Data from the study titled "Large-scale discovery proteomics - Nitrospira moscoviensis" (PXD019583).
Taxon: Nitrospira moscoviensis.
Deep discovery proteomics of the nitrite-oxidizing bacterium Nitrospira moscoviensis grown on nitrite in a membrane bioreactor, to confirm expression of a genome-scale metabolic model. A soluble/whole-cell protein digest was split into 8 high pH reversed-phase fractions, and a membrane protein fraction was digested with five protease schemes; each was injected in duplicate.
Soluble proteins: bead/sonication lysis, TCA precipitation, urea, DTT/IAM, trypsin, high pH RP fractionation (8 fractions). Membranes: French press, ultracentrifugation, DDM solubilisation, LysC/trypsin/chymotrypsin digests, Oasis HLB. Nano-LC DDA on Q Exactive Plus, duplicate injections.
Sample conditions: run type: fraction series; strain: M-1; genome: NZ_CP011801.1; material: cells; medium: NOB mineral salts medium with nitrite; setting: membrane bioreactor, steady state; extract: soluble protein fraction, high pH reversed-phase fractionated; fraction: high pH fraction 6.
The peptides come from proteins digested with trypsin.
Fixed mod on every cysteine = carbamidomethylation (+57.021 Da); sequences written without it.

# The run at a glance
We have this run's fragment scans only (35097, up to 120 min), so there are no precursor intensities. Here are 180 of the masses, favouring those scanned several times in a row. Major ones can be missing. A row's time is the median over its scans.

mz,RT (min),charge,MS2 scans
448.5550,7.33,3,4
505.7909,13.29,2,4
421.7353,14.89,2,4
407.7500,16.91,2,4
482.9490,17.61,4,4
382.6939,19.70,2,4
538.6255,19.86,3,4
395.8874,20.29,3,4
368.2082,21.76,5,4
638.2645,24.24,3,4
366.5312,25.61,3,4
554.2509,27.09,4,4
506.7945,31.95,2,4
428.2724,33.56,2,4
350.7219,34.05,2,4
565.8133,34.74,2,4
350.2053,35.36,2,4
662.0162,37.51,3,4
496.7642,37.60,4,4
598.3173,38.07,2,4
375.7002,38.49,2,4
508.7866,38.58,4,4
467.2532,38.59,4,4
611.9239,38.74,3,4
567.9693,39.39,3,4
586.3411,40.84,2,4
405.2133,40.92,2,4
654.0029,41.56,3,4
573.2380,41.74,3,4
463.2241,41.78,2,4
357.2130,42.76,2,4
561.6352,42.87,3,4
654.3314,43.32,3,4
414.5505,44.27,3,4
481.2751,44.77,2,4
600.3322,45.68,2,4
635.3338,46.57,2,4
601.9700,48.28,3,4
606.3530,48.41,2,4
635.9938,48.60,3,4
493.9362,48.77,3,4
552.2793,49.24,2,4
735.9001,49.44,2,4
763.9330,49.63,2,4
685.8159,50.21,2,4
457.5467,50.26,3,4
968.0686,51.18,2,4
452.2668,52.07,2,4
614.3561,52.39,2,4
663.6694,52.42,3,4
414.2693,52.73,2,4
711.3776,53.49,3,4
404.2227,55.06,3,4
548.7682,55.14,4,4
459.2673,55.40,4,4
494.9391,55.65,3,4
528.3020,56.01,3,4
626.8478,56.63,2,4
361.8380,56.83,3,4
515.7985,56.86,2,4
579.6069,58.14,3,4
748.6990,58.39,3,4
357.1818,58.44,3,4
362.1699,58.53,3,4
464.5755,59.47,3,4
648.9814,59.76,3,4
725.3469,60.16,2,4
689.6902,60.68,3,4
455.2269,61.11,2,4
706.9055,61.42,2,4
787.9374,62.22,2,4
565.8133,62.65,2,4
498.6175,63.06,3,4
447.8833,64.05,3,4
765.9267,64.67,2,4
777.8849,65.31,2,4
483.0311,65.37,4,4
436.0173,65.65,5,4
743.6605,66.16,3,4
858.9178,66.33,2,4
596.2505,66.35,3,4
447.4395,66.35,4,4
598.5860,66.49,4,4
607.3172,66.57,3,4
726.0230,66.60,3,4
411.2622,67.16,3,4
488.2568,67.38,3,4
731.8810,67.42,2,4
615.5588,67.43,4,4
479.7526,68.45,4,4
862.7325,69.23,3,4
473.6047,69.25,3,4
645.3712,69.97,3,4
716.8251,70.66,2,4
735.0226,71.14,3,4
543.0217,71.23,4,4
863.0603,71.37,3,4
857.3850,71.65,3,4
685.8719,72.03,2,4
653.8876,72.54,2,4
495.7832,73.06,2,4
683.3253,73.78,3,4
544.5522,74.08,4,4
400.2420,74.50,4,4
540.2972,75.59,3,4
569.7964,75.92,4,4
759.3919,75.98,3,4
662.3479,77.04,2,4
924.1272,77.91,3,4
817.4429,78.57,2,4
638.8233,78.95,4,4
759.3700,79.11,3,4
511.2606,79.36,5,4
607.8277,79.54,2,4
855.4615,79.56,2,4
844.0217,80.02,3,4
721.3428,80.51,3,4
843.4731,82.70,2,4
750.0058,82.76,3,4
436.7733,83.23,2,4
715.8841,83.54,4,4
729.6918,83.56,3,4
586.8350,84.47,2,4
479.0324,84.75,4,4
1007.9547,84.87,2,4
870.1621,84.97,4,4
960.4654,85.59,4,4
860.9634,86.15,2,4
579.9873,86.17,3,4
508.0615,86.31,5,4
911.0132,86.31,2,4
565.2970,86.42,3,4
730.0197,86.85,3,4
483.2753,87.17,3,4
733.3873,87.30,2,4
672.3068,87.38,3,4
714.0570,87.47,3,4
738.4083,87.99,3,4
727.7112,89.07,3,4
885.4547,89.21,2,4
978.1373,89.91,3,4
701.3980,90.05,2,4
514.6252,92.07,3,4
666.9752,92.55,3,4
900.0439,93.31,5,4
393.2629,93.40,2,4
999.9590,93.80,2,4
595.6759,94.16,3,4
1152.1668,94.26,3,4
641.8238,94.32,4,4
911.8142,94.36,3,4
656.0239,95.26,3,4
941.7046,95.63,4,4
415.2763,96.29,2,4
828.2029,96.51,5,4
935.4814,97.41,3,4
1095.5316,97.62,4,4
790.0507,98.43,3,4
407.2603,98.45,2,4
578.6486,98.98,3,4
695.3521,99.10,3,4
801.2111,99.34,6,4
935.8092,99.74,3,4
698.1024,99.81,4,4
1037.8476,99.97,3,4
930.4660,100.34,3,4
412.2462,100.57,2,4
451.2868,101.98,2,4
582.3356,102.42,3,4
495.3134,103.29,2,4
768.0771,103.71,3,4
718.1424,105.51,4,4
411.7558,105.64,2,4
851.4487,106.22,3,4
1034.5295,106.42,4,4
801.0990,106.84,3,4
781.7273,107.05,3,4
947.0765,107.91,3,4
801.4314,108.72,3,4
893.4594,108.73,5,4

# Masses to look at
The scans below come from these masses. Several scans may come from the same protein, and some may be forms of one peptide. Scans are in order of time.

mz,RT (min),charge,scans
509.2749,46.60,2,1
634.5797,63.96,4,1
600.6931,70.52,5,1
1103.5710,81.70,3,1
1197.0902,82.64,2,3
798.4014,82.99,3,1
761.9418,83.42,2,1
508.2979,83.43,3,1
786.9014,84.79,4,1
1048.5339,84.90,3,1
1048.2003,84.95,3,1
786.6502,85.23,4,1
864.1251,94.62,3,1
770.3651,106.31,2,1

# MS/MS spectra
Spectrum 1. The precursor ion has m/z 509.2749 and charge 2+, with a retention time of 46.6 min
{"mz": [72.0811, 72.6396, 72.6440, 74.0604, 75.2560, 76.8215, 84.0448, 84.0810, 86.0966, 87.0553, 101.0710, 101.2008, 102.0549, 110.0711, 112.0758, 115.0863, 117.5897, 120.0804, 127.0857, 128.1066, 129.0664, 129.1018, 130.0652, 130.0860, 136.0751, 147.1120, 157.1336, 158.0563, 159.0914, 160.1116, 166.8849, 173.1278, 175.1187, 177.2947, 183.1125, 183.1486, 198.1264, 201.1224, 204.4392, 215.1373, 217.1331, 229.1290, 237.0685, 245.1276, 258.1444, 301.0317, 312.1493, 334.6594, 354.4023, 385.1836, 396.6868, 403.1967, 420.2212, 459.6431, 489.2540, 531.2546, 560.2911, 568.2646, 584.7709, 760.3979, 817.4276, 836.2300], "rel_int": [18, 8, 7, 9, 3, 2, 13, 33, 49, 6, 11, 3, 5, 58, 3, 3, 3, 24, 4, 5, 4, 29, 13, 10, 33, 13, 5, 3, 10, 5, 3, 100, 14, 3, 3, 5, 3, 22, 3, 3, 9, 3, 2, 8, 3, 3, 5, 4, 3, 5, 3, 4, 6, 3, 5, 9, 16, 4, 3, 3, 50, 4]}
Candidate: TVGSLAGWAR
Probability: 99%
Assignments: 72.08 Imm-V, 74.06 a1, 86.10 Imm-L/I, 101.07 int. AG-CO, 129.07 int. AG, 159.09 Imm-W, 173.13 a2, 175.12 y1, 183.11 b2-H2O, 201.12 b2, 229.13 y2-NH3, 258.14 b3, 489.25 y4, 560.29 y5, 817.43 y8

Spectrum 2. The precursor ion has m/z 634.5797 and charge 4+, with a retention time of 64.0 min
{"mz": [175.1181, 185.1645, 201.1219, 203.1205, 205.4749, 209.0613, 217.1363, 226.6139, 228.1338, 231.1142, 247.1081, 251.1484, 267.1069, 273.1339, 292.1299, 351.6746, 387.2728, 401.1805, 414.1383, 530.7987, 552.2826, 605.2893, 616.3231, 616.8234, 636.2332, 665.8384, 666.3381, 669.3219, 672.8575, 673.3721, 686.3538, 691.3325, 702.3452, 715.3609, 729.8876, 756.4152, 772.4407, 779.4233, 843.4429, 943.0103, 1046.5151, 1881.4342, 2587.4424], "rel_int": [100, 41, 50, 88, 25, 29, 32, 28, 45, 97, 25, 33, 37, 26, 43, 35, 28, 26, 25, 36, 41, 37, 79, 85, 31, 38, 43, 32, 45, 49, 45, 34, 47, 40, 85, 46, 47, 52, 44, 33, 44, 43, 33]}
Candidate: VMVINEYQVNLGDESGRDLVRK picked at isotope +1
Probability: 90%
Assignments: 203.12 a2, 231.11 b2, 616.32 y11++, 616.82 y11++ M+1, 669.32 b6-NH3, 672.86 y12++, 686.35 b6, 729.89 y13++, 779.42 y14++, 843.44 y15++, 1046.52 y18++

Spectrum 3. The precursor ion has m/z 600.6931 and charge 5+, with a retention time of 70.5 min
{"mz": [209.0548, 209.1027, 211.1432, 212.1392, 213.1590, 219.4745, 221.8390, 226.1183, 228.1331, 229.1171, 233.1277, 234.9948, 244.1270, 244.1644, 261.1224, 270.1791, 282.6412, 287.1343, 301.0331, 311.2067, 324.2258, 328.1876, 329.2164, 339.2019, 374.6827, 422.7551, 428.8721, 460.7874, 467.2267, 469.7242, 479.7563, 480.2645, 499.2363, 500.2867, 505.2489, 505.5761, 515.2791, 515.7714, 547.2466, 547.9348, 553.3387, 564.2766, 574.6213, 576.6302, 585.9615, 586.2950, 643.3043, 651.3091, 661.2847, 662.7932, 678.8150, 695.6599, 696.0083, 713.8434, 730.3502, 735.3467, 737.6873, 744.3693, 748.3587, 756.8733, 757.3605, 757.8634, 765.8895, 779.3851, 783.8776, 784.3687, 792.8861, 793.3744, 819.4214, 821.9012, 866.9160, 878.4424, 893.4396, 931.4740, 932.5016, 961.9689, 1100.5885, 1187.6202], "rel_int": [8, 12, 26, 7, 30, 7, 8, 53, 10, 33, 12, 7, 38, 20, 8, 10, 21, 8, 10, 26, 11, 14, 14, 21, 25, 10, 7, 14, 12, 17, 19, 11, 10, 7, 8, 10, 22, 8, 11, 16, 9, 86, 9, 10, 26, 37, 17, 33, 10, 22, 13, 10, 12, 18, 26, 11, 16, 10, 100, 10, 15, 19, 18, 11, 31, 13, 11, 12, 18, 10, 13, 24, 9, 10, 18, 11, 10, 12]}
Candidate: no reliable match

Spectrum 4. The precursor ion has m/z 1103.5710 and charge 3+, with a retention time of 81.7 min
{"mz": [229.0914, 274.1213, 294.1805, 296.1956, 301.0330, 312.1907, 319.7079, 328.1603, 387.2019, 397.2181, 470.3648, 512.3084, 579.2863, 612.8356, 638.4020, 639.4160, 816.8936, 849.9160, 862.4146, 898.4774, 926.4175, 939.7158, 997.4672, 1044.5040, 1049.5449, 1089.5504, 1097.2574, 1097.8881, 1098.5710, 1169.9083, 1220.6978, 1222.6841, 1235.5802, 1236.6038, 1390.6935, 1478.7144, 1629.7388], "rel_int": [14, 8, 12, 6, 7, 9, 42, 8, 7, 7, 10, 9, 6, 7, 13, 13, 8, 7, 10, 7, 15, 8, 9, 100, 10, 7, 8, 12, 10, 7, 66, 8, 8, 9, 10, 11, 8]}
Candidate: LSPTLIGRPIGDYRPLAEEMAESAPTQPAAR picked at isotope +1
Probability: 60%
Lower-ranked matches: other, 40%
Assignments: 294.18 int. PTL-H2O, 312.19 int. PTL, 397.22 y4-NH3, 512.31 b5, 638.40 int. PTLIGR, 898.48 y9, 1044.50 y19++, 1097.26 prec-H2O+++, 1098.57 y11, 1220.70 b12

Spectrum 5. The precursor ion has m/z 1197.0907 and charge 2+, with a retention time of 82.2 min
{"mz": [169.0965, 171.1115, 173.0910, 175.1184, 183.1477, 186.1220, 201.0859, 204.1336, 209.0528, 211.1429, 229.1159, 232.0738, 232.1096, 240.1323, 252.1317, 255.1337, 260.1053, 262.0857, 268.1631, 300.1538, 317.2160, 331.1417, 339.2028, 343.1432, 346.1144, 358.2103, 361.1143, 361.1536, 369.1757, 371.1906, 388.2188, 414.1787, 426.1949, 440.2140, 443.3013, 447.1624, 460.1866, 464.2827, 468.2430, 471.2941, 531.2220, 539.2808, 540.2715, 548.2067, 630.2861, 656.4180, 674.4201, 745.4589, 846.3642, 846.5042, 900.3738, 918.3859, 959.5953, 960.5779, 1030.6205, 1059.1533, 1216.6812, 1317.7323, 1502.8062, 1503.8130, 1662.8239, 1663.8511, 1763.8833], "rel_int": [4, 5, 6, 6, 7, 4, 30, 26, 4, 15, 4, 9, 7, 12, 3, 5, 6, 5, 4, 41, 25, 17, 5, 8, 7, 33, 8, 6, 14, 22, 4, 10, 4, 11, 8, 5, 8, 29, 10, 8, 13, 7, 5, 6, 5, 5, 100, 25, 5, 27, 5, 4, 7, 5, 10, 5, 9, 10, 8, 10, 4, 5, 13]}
Candidate: AEVACVTCGQTGEAITAPLFLGK
Probability: 99%
Assignments: 169.10 int. AP, 171.11 int. VA, 173.09 a2, 183.15 int. PL-CO, 186.12 y2-H2O, 201.09 b2, 204.13 y2, 211.14 int. PL, 229.12 int. EV, 232.07 int. AC, 232.11 int. CV-CO, 260.11 int. CV, 262.09 int. TC, 300.15 b3, 317.22 y3, 331.14 int. VAC, 343.14 int. CVT-H2O, 346.11 int. CGQ, 358.21 int. PLF, 361.15 int. CVT, 371.19 b4, 447.16 int. TCGQ, 460.19 int. EVAC, 464.28 y4, 471.29 int. PLFL, 531.22 b5, 630.29 b6, 674.42 y6, 745.46 y7, 846.50 y8, 959.60 y9, 1030.62 y10, 1216.68 y12, 1317.73 y13, 1502.81 y15, 1503.81 y15 M+1, 1662.82 y16, 1763.88 y17

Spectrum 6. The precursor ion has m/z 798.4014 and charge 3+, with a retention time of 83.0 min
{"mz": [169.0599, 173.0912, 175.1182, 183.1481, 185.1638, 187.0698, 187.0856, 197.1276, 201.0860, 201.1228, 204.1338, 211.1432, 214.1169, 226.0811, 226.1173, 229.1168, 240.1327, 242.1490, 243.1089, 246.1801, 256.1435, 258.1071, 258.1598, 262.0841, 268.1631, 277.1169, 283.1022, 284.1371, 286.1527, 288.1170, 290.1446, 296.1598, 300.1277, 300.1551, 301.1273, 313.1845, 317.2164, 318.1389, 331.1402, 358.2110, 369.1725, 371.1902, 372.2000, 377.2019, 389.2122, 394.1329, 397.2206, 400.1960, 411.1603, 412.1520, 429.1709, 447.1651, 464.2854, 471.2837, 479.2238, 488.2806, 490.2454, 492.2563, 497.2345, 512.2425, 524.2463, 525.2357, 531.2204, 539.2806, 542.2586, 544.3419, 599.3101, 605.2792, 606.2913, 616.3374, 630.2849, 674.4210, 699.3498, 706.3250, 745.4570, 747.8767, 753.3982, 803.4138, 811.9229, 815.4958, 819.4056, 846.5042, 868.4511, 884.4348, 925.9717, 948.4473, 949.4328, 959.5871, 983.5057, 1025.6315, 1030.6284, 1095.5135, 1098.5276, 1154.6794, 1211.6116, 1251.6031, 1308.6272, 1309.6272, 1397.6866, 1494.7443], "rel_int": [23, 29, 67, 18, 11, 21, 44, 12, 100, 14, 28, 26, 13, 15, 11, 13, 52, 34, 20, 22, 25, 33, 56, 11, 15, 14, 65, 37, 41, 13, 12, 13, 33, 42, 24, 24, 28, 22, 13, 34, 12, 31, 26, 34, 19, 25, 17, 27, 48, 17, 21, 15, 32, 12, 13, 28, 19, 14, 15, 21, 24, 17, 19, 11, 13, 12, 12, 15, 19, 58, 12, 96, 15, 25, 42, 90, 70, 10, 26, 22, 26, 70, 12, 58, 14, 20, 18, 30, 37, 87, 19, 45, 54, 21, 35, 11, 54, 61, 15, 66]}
Same neutral mass as scan 5, in a different charge state. Shared peaks include scan 5's y2, y3, y4, y6, y7, y8, y9 and y10.
Candidate: AEVACVTCGQTGEAITAPLFLGK
Probability: 90%
Assignments: 173.09 a2, 201.09 b2, 204.13 y2, 300.16 b3, 317.22 y3, 371.19 b4, 464.29 y4, 531.22 b5, 630.28 b6, 674.42 y6, 745.46 y7, 846.50 y8, 959.59 y9, 1030.63 y10
Apparently also in the isolation window: EGNQLVEKPWLDVMHQVVDR/3 at m/z 798.07, with 175.12 y1, 187.07 b2, 290.14 y2, 389.21 y3, 429.17 b4, 488.28 y4, 616.34 y5, 753.40 y6, 884.43 y7, 983.51 y8, 1098.53 y9, 1211.61 y10, 1397.69 y11, 1494.74 y12

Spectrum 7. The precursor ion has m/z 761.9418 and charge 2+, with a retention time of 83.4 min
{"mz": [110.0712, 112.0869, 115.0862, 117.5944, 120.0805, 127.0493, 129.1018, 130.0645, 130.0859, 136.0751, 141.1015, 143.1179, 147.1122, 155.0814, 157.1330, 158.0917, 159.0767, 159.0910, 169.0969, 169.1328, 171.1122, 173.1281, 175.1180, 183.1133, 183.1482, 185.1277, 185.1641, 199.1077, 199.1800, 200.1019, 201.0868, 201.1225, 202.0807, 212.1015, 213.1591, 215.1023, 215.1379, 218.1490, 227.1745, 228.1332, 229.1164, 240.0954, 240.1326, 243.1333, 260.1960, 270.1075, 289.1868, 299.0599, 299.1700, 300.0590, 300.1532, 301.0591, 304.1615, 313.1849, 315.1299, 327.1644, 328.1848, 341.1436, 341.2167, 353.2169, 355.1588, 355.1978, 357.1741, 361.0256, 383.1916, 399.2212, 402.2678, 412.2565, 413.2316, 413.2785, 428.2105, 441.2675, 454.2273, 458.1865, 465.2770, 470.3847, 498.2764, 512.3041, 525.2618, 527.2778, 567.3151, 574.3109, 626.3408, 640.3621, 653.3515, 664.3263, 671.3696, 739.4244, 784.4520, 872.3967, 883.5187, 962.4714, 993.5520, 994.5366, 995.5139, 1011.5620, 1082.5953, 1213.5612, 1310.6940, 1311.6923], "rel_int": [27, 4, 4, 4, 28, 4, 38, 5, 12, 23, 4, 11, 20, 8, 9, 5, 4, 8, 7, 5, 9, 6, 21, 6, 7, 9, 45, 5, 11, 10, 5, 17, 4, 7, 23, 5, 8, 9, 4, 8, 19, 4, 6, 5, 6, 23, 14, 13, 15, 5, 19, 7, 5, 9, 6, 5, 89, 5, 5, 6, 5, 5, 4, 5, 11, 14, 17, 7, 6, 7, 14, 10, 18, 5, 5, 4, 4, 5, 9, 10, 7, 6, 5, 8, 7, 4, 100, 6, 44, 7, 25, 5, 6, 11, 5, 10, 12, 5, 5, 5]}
Candidate: IVDLAQVLPGDLAAK
Probability: 99%
Assignments: 129.10 y1-H2O, 130.09 y1-NH3, 147.11 y1, 185.16 a2, 201.12 y2-NH3, 213.16 b2, 218.15 y2, 270.11 int. PGD, 289.19 y3, 299.17 int. AQV, 300.15 int. DLA, 313.18 int. LAQ, 328.18 b3, 341.22 int. QVL, 357.17 int. GDLA, 383.19 int. LPGD, 399.22 int. VDLA, 402.27 y4, 428.21 int. DLAQ, 441.27 b4, 454.23 int. PGDLA, 512.30 b5, 525.26 int. PGDLAA, 574.31 y6, 640.36 b6, 653.35 y7-H2O, 671.37 y7, 739.42 b7, 784.45 y8, 883.52 y9

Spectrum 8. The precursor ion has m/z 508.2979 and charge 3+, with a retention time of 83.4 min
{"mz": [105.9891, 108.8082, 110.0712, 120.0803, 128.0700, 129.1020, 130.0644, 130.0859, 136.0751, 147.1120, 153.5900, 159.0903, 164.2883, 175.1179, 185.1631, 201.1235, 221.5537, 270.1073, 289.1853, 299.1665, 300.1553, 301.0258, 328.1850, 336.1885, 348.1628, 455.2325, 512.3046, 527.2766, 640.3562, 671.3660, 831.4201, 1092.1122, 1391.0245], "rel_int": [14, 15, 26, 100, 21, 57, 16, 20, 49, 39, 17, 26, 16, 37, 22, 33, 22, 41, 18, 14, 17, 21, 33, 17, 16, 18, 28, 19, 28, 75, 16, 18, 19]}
The same neutral mass as scan 7, in a different charge state and at about the same time. The peaks in common include that scan's b3, b5, b6, y1, y3 and y7.
Candidate: IVDLAQVLPGDLAAK
Probability: 90%
Assignments: 129.10 y1-H2O, 130.09 y1-NH3, 147.11 y1, 185.16 a2, 201.12 y2-NH3, 270.11 int. PGD, 289.19 y3, 300.16 int. DLA, 328.19 b3, 336.19 y7++, 512.30 b5, 640.36 b6, 671.37 y7

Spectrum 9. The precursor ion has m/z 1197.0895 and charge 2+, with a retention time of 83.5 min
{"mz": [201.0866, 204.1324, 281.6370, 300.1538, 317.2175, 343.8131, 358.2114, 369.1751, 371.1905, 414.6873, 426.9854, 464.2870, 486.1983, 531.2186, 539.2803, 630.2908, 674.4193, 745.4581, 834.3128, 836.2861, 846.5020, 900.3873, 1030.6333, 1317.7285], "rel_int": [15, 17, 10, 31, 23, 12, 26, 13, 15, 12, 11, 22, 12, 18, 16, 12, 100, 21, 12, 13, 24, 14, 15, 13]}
The same precursor as scan 5. Recurring here: scan 5's y2, y3, y4, y6, y7, y8, y10 and y13.
Candidate: AEVACVTCGQTGEAITAPLFLGK
Probability: 99%
Assignments: 201.09 b2, 204.13 y2, 300.15 b3, 317.22 y3, 358.21 int. PLF, 371.19 b4, 464.29 y4, 531.22 b5, 630.29 b6, 674.42 y6, 745.46 y7, 846.50 y8, 1030.63 y10, 1317.73 y13

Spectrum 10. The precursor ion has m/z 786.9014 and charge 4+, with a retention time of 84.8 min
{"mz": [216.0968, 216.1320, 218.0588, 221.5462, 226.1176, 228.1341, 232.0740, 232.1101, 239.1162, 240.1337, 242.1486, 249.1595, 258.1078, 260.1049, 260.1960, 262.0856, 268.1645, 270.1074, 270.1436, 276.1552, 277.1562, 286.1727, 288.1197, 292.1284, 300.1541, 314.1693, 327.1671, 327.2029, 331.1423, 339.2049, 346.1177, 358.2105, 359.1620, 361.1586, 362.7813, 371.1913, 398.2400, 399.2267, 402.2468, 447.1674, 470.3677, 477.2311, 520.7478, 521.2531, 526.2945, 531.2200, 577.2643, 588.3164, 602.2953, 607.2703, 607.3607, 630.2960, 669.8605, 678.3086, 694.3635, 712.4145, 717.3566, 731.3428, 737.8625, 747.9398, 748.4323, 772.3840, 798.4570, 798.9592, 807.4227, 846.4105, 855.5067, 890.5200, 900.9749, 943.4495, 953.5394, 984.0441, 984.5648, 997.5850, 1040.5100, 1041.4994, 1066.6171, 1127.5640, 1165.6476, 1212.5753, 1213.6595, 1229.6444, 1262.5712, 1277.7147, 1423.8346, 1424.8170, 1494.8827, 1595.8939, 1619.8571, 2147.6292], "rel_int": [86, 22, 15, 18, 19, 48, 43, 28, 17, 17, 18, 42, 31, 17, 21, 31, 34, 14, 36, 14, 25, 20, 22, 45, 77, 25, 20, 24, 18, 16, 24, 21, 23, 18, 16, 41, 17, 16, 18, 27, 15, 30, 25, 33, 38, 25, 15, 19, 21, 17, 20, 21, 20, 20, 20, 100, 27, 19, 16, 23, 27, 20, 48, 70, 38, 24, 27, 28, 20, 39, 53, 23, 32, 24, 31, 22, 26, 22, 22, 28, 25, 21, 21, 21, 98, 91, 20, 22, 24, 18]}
Candidate: AEVACVTCGQTGEAITAPLFLGKLEHEIK picked at isotope +2
Probability: 98%
Assignments: 258.11 int. GEA, 260.20 y2, 268.16 int. AIT-H2O, 270.11 int. TGE-H2O, 270.14 int. TAP, 286.17 int. AIT, 288.12 int. TGE, 300.15 b3, 314.17 int. EAI, 331.14 int. VAC, 346.12 int. CGQ, 358.21 int. PLF, 371.19 b4, 447.17 int. TCGQ, 526.29 y4, 531.22 b5, 602.30 a6, 607.36 y10++, 630.30 b6, 712.41 y12++, 731.34 b7, 747.94 y13++, 798.46 y14++, 798.96 y14++ M+1, 890.52 y16++, 953.54 y8, 1066.62 y9, 1423.83 y12, 1494.88 y13, 1595.89 y14

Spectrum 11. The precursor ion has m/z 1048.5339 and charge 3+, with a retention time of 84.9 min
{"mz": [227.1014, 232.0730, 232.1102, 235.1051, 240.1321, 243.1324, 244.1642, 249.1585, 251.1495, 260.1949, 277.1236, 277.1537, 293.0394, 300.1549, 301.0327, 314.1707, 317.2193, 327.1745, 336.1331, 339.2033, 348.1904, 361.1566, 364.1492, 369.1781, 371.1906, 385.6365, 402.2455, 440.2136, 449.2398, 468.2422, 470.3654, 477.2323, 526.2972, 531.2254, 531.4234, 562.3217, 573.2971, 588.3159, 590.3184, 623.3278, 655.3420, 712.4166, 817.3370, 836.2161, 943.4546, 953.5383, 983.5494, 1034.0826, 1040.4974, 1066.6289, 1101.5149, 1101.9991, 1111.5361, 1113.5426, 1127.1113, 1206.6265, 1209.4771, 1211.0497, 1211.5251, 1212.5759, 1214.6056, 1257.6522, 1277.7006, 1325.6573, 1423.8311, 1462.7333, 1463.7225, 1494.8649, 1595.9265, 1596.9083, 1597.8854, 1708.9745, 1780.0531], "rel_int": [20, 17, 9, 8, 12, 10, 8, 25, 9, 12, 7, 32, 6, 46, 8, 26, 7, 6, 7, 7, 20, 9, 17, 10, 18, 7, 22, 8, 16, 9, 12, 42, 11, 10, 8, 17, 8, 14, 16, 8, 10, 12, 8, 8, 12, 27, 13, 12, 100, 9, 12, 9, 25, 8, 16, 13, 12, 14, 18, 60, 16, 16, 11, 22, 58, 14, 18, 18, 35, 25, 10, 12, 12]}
Candidate: AEVACVTCGQTGEAITAPLFLGKLEHEIK picked at isotope +1
Probability: 95%
Lower-ranked matches: AEVACVTCGQ(+0.98)TGEAITAPLFLGKLEHEIK, 5%
The 1 Da shift has two readings: isotope or deamidation.
Assignments under the best match: 260.19 y2, 300.15 b3, 314.17 int. EAI, 371.19 b4, 526.30 y4, 531.23 b5, 655.34 y5, 712.42 y12++, 953.54 y8, 983.55 y18++, 1034.08 y19++, 1066.63 y9, 1206.63 y22++, 1423.83 y12, 1462.73 y27-H2O++, 1494.86 y13, 1595.93 y14, 1708.97 y15, 1780.05 y16

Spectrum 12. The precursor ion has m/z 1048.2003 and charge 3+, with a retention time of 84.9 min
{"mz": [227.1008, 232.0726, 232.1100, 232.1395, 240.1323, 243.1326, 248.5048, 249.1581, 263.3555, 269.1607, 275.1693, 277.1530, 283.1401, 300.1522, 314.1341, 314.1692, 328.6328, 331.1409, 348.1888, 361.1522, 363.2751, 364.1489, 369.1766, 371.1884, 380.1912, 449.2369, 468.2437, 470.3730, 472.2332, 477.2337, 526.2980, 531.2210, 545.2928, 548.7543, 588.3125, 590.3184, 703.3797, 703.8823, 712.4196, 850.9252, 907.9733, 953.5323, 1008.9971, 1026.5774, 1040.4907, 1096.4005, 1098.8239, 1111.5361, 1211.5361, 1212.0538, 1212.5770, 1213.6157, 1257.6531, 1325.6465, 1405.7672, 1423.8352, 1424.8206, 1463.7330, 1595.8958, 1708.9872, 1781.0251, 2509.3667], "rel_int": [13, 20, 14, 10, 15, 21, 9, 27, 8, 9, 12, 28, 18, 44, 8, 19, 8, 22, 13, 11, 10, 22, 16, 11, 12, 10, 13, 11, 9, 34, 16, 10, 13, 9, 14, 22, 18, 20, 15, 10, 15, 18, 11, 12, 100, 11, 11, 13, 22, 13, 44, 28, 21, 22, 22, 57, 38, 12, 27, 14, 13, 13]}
Relative to scan 6, the neutral mass is about 749.40 Da heavier. The peaks in common include that scan's b3, b4 and b5. Shifted by that mass: that scan's y2 to 953.53 (y8 here), y6 to 1423.84 (y12 here), y8 to 1595.90 (y14 here), y9 to 1708.99 (y15 here).
Candidate: AEVACVTCGQTGEAITAPLFLGKLEHEIK
Probability: 90%
Assignments: 300.15 b3, 371.19 b4, 526.30 y4, 531.22 b5, 712.42 y12++, 953.53 y8, 1423.84 y12, 1595.90 y14, 1708.99 y15

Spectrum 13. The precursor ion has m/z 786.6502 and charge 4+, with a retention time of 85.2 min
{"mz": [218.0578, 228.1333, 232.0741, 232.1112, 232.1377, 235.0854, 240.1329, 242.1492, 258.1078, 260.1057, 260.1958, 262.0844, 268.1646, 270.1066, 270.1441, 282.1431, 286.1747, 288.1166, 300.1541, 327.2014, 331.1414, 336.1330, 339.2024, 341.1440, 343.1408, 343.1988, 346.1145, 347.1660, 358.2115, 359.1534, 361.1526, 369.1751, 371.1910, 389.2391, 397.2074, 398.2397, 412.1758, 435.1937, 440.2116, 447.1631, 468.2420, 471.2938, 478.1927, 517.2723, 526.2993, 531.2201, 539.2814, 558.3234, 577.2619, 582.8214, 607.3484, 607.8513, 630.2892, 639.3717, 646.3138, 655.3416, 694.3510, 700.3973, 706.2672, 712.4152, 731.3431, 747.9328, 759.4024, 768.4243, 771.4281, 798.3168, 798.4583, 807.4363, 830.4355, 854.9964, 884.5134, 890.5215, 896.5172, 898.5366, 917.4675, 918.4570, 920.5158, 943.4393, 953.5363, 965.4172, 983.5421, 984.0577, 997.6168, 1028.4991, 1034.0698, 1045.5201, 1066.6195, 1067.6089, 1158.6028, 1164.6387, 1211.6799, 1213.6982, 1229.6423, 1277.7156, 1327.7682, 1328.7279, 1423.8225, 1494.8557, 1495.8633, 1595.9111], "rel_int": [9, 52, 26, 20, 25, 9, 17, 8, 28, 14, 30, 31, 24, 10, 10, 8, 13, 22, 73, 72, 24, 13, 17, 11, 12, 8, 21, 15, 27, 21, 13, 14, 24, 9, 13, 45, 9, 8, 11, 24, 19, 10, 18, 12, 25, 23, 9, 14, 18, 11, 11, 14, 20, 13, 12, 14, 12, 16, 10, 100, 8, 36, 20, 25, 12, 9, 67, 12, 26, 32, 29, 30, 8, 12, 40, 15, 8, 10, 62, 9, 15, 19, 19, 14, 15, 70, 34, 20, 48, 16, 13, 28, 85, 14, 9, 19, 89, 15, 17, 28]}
Candidate: AEVACVTCGQTGEAITAPLFLGKLEHEIK picked at isotope +1
Probability: 98%
Assignments: 258.11 int. GEA, 260.20 y2, 268.16 int. AIT-H2O, 270.11 int. TGE-H2O, 270.14 int. TAP, 282.14 b3-H2O, 286.17 int. AIT, 288.12 int. TGE, 300.15 b3, 331.14 int. VAC, 343.14 int. CVT-H2O, 343.20 a4, 346.11 int. CGQ, 358.21 int. PLF, 359.15 int. TGEA, 361.15 int. CVT, 371.19 b4, 389.24 y3, 447.16 int. TCGQ, 471.29 int. PLFL, 526.30 y4, 531.22 b5, 607.35 y10++, 607.85 y10++ M+1, 630.29 b6, 655.34 y5, 712.42 y12++, 731.34 b7, 747.93 y13++, 768.42 y6, 798.46 y14++, 855.00 y15++, 890.52 y16++, 896.52 y7, 953.54 y8, 983.54 y18++, 1034.07 y19++, 1066.62 y9, 1213.70 y10, 1423.82 y12, 1494.86 y13, 1495.86 y13 M+1, 1595.91 y14

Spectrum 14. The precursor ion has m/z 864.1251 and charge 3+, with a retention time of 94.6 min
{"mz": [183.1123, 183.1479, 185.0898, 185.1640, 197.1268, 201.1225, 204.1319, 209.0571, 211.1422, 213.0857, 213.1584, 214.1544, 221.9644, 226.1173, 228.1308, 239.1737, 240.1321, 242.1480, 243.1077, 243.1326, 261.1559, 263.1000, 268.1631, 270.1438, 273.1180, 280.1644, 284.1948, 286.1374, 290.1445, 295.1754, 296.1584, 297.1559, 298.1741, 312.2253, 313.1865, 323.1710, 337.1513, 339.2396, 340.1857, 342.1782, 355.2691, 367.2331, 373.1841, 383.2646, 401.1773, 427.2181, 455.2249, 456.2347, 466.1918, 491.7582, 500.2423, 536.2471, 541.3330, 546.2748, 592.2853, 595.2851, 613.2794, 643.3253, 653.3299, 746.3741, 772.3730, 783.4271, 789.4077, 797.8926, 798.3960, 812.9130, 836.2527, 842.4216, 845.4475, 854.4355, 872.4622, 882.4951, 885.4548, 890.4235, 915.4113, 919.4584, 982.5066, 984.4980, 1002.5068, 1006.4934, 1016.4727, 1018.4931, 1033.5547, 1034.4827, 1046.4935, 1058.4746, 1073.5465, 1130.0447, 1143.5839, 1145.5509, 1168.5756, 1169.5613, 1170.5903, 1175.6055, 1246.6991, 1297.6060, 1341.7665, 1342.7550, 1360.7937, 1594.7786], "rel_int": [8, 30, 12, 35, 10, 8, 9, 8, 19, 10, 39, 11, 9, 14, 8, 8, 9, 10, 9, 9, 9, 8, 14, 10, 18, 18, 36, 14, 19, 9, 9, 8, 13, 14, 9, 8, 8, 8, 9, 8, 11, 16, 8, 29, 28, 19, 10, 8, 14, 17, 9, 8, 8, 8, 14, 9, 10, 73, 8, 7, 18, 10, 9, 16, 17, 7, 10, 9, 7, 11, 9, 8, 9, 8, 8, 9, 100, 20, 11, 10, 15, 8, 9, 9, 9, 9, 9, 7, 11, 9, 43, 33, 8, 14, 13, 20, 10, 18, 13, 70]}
Candidate: TGNQVAVLVLPSLEGEPLEPFSHR picked at isotope +1
Probability: 99%
Assignments: 273.12 b3, 280.16 int. LPS-H2O, 284.19 int. AVL, 298.17 int. LPS, 312.23 int. VLV, 340.19 int. EPL, 342.18 int. NQV, 373.18 a4, 383.26 int. VAVL, 401.18 b4, 427.22 int. PSLE, 491.76 y8++, 500.24 b5, 546.27 y4, 613.28 int. PSLEGE, 643.33 y5, 653.33 b7-NH3, 772.37 y6, 783.43 b8, 797.89 y14++, 798.40 y14++ M+1, 854.44 y15++, 882.50 b9, 885.45 y7, 982.51 y8, 1168.58 y10, 1297.61 y11, 1594.78 y14

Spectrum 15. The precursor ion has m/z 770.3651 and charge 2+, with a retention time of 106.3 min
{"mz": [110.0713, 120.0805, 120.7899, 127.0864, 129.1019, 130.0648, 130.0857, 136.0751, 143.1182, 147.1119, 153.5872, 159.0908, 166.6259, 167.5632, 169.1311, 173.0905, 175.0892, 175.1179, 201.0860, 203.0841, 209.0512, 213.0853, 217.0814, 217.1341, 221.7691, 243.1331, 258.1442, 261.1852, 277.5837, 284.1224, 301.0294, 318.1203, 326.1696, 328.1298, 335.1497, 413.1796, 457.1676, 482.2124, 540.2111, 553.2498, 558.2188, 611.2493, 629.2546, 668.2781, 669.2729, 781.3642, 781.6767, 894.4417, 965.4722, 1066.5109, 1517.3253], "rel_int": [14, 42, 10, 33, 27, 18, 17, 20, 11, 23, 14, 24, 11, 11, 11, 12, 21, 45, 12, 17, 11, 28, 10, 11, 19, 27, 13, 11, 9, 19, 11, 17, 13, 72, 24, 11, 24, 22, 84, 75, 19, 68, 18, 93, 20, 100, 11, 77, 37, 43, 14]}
Candidate: CALETALLDAFCR
Probability: 99%
Assignments: 120.08 Imm-F, 175.12 y1, 318.12 y2-NH3, 335.15 y2, 482.21 y3, 553.25 y4, 668.28 y5, 781.36 y6, 894.44 y7, 965.47 y8, 1066.51 y9

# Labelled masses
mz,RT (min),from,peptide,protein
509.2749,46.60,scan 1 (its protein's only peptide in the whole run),TVGSLAGWAR,prmC (rests on one peptide)
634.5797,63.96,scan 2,VMVINEYQVNLGDESGRDLVRK picked at isotope +1,Putative Fe(2+)-trafficking protein YggX (A0A0K2GB59)
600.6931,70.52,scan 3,unknown,-
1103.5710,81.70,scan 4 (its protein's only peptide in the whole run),LSPTLIGRPIGDYRPLAEEMAESAPTQPAAR picked at isotope +1 (uncertain),"Dipeptide epimerase (A0A0K2G907), if the peptide is right (rests on one peptide)"
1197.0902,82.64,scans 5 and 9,AEVACVTCGQTGEAITAPLFLGK,Putative Fe(2+)-trafficking protein YggX (A0A0K2GB59)
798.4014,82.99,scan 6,AEVACVTCGQTGEAITAPLFLGK,Putative Fe(2+)-trafficking protein YggX (A0A0K2GB59)
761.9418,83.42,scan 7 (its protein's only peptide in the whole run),IVDLAQVLPGDLAAK,TPM domain-containing protein (A0A0K2GJ90) (rests on one peptide)
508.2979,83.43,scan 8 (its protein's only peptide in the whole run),IVDLAQVLPGDLAAK,TPM domain-containing protein (A0A0K2GJ90) (rests on one peptide)
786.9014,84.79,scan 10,AEVACVTCGQTGEAITAPLFLGKLEHEIK picked at isotope +2,Putative Fe(2+)-trafficking protein YggX (A0A0K2GB59)
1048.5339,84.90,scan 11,AEVACVTCGQTGEAITAPLFLGKLEHEIK picked at isotope +1,Putative Fe(2+)-trafficking protein YggX (A0A0K2GB59)
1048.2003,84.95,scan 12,AEVACVTCGQTGEAITAPLFLGKLEHEIK,Putative Fe(2+)-trafficking protein YggX (A0A0K2GB59)
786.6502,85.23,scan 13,AEVACVTCGQTGEAITAPLFLGKLEHEIK picked at isotope +1,Putative Fe(2+)-trafficking protein YggX (A0A0K2GB59)
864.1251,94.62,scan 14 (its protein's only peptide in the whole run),TGNQVAVLVLPSLEGEPLEPFSHR picked at isotope +1,TPM domain-containing protein (A0A0K2GJ90) (rests on one peptide)
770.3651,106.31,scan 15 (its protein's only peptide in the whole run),CALETALLDAFCR,Dipeptide epimerase (A0A0K2G907) (rests on one peptide)

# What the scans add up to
- Scans 2, 5, 6, 9, 10, 11, 12 and 13: 3 peptides of Putative Fe(2+)-trafficking protein YggX (NITMOv2_1765, A0A0K2GB59). These scans cover residues 2-30 and 46-67 of its 93 residues.
- Scans 7, 8 and 14: 2 peptides of TPM domain-containing protein (NITMOv2_4639, A0A0K2GJ90). These scans cover residues 33-47 and 59-82 of its 283 residues.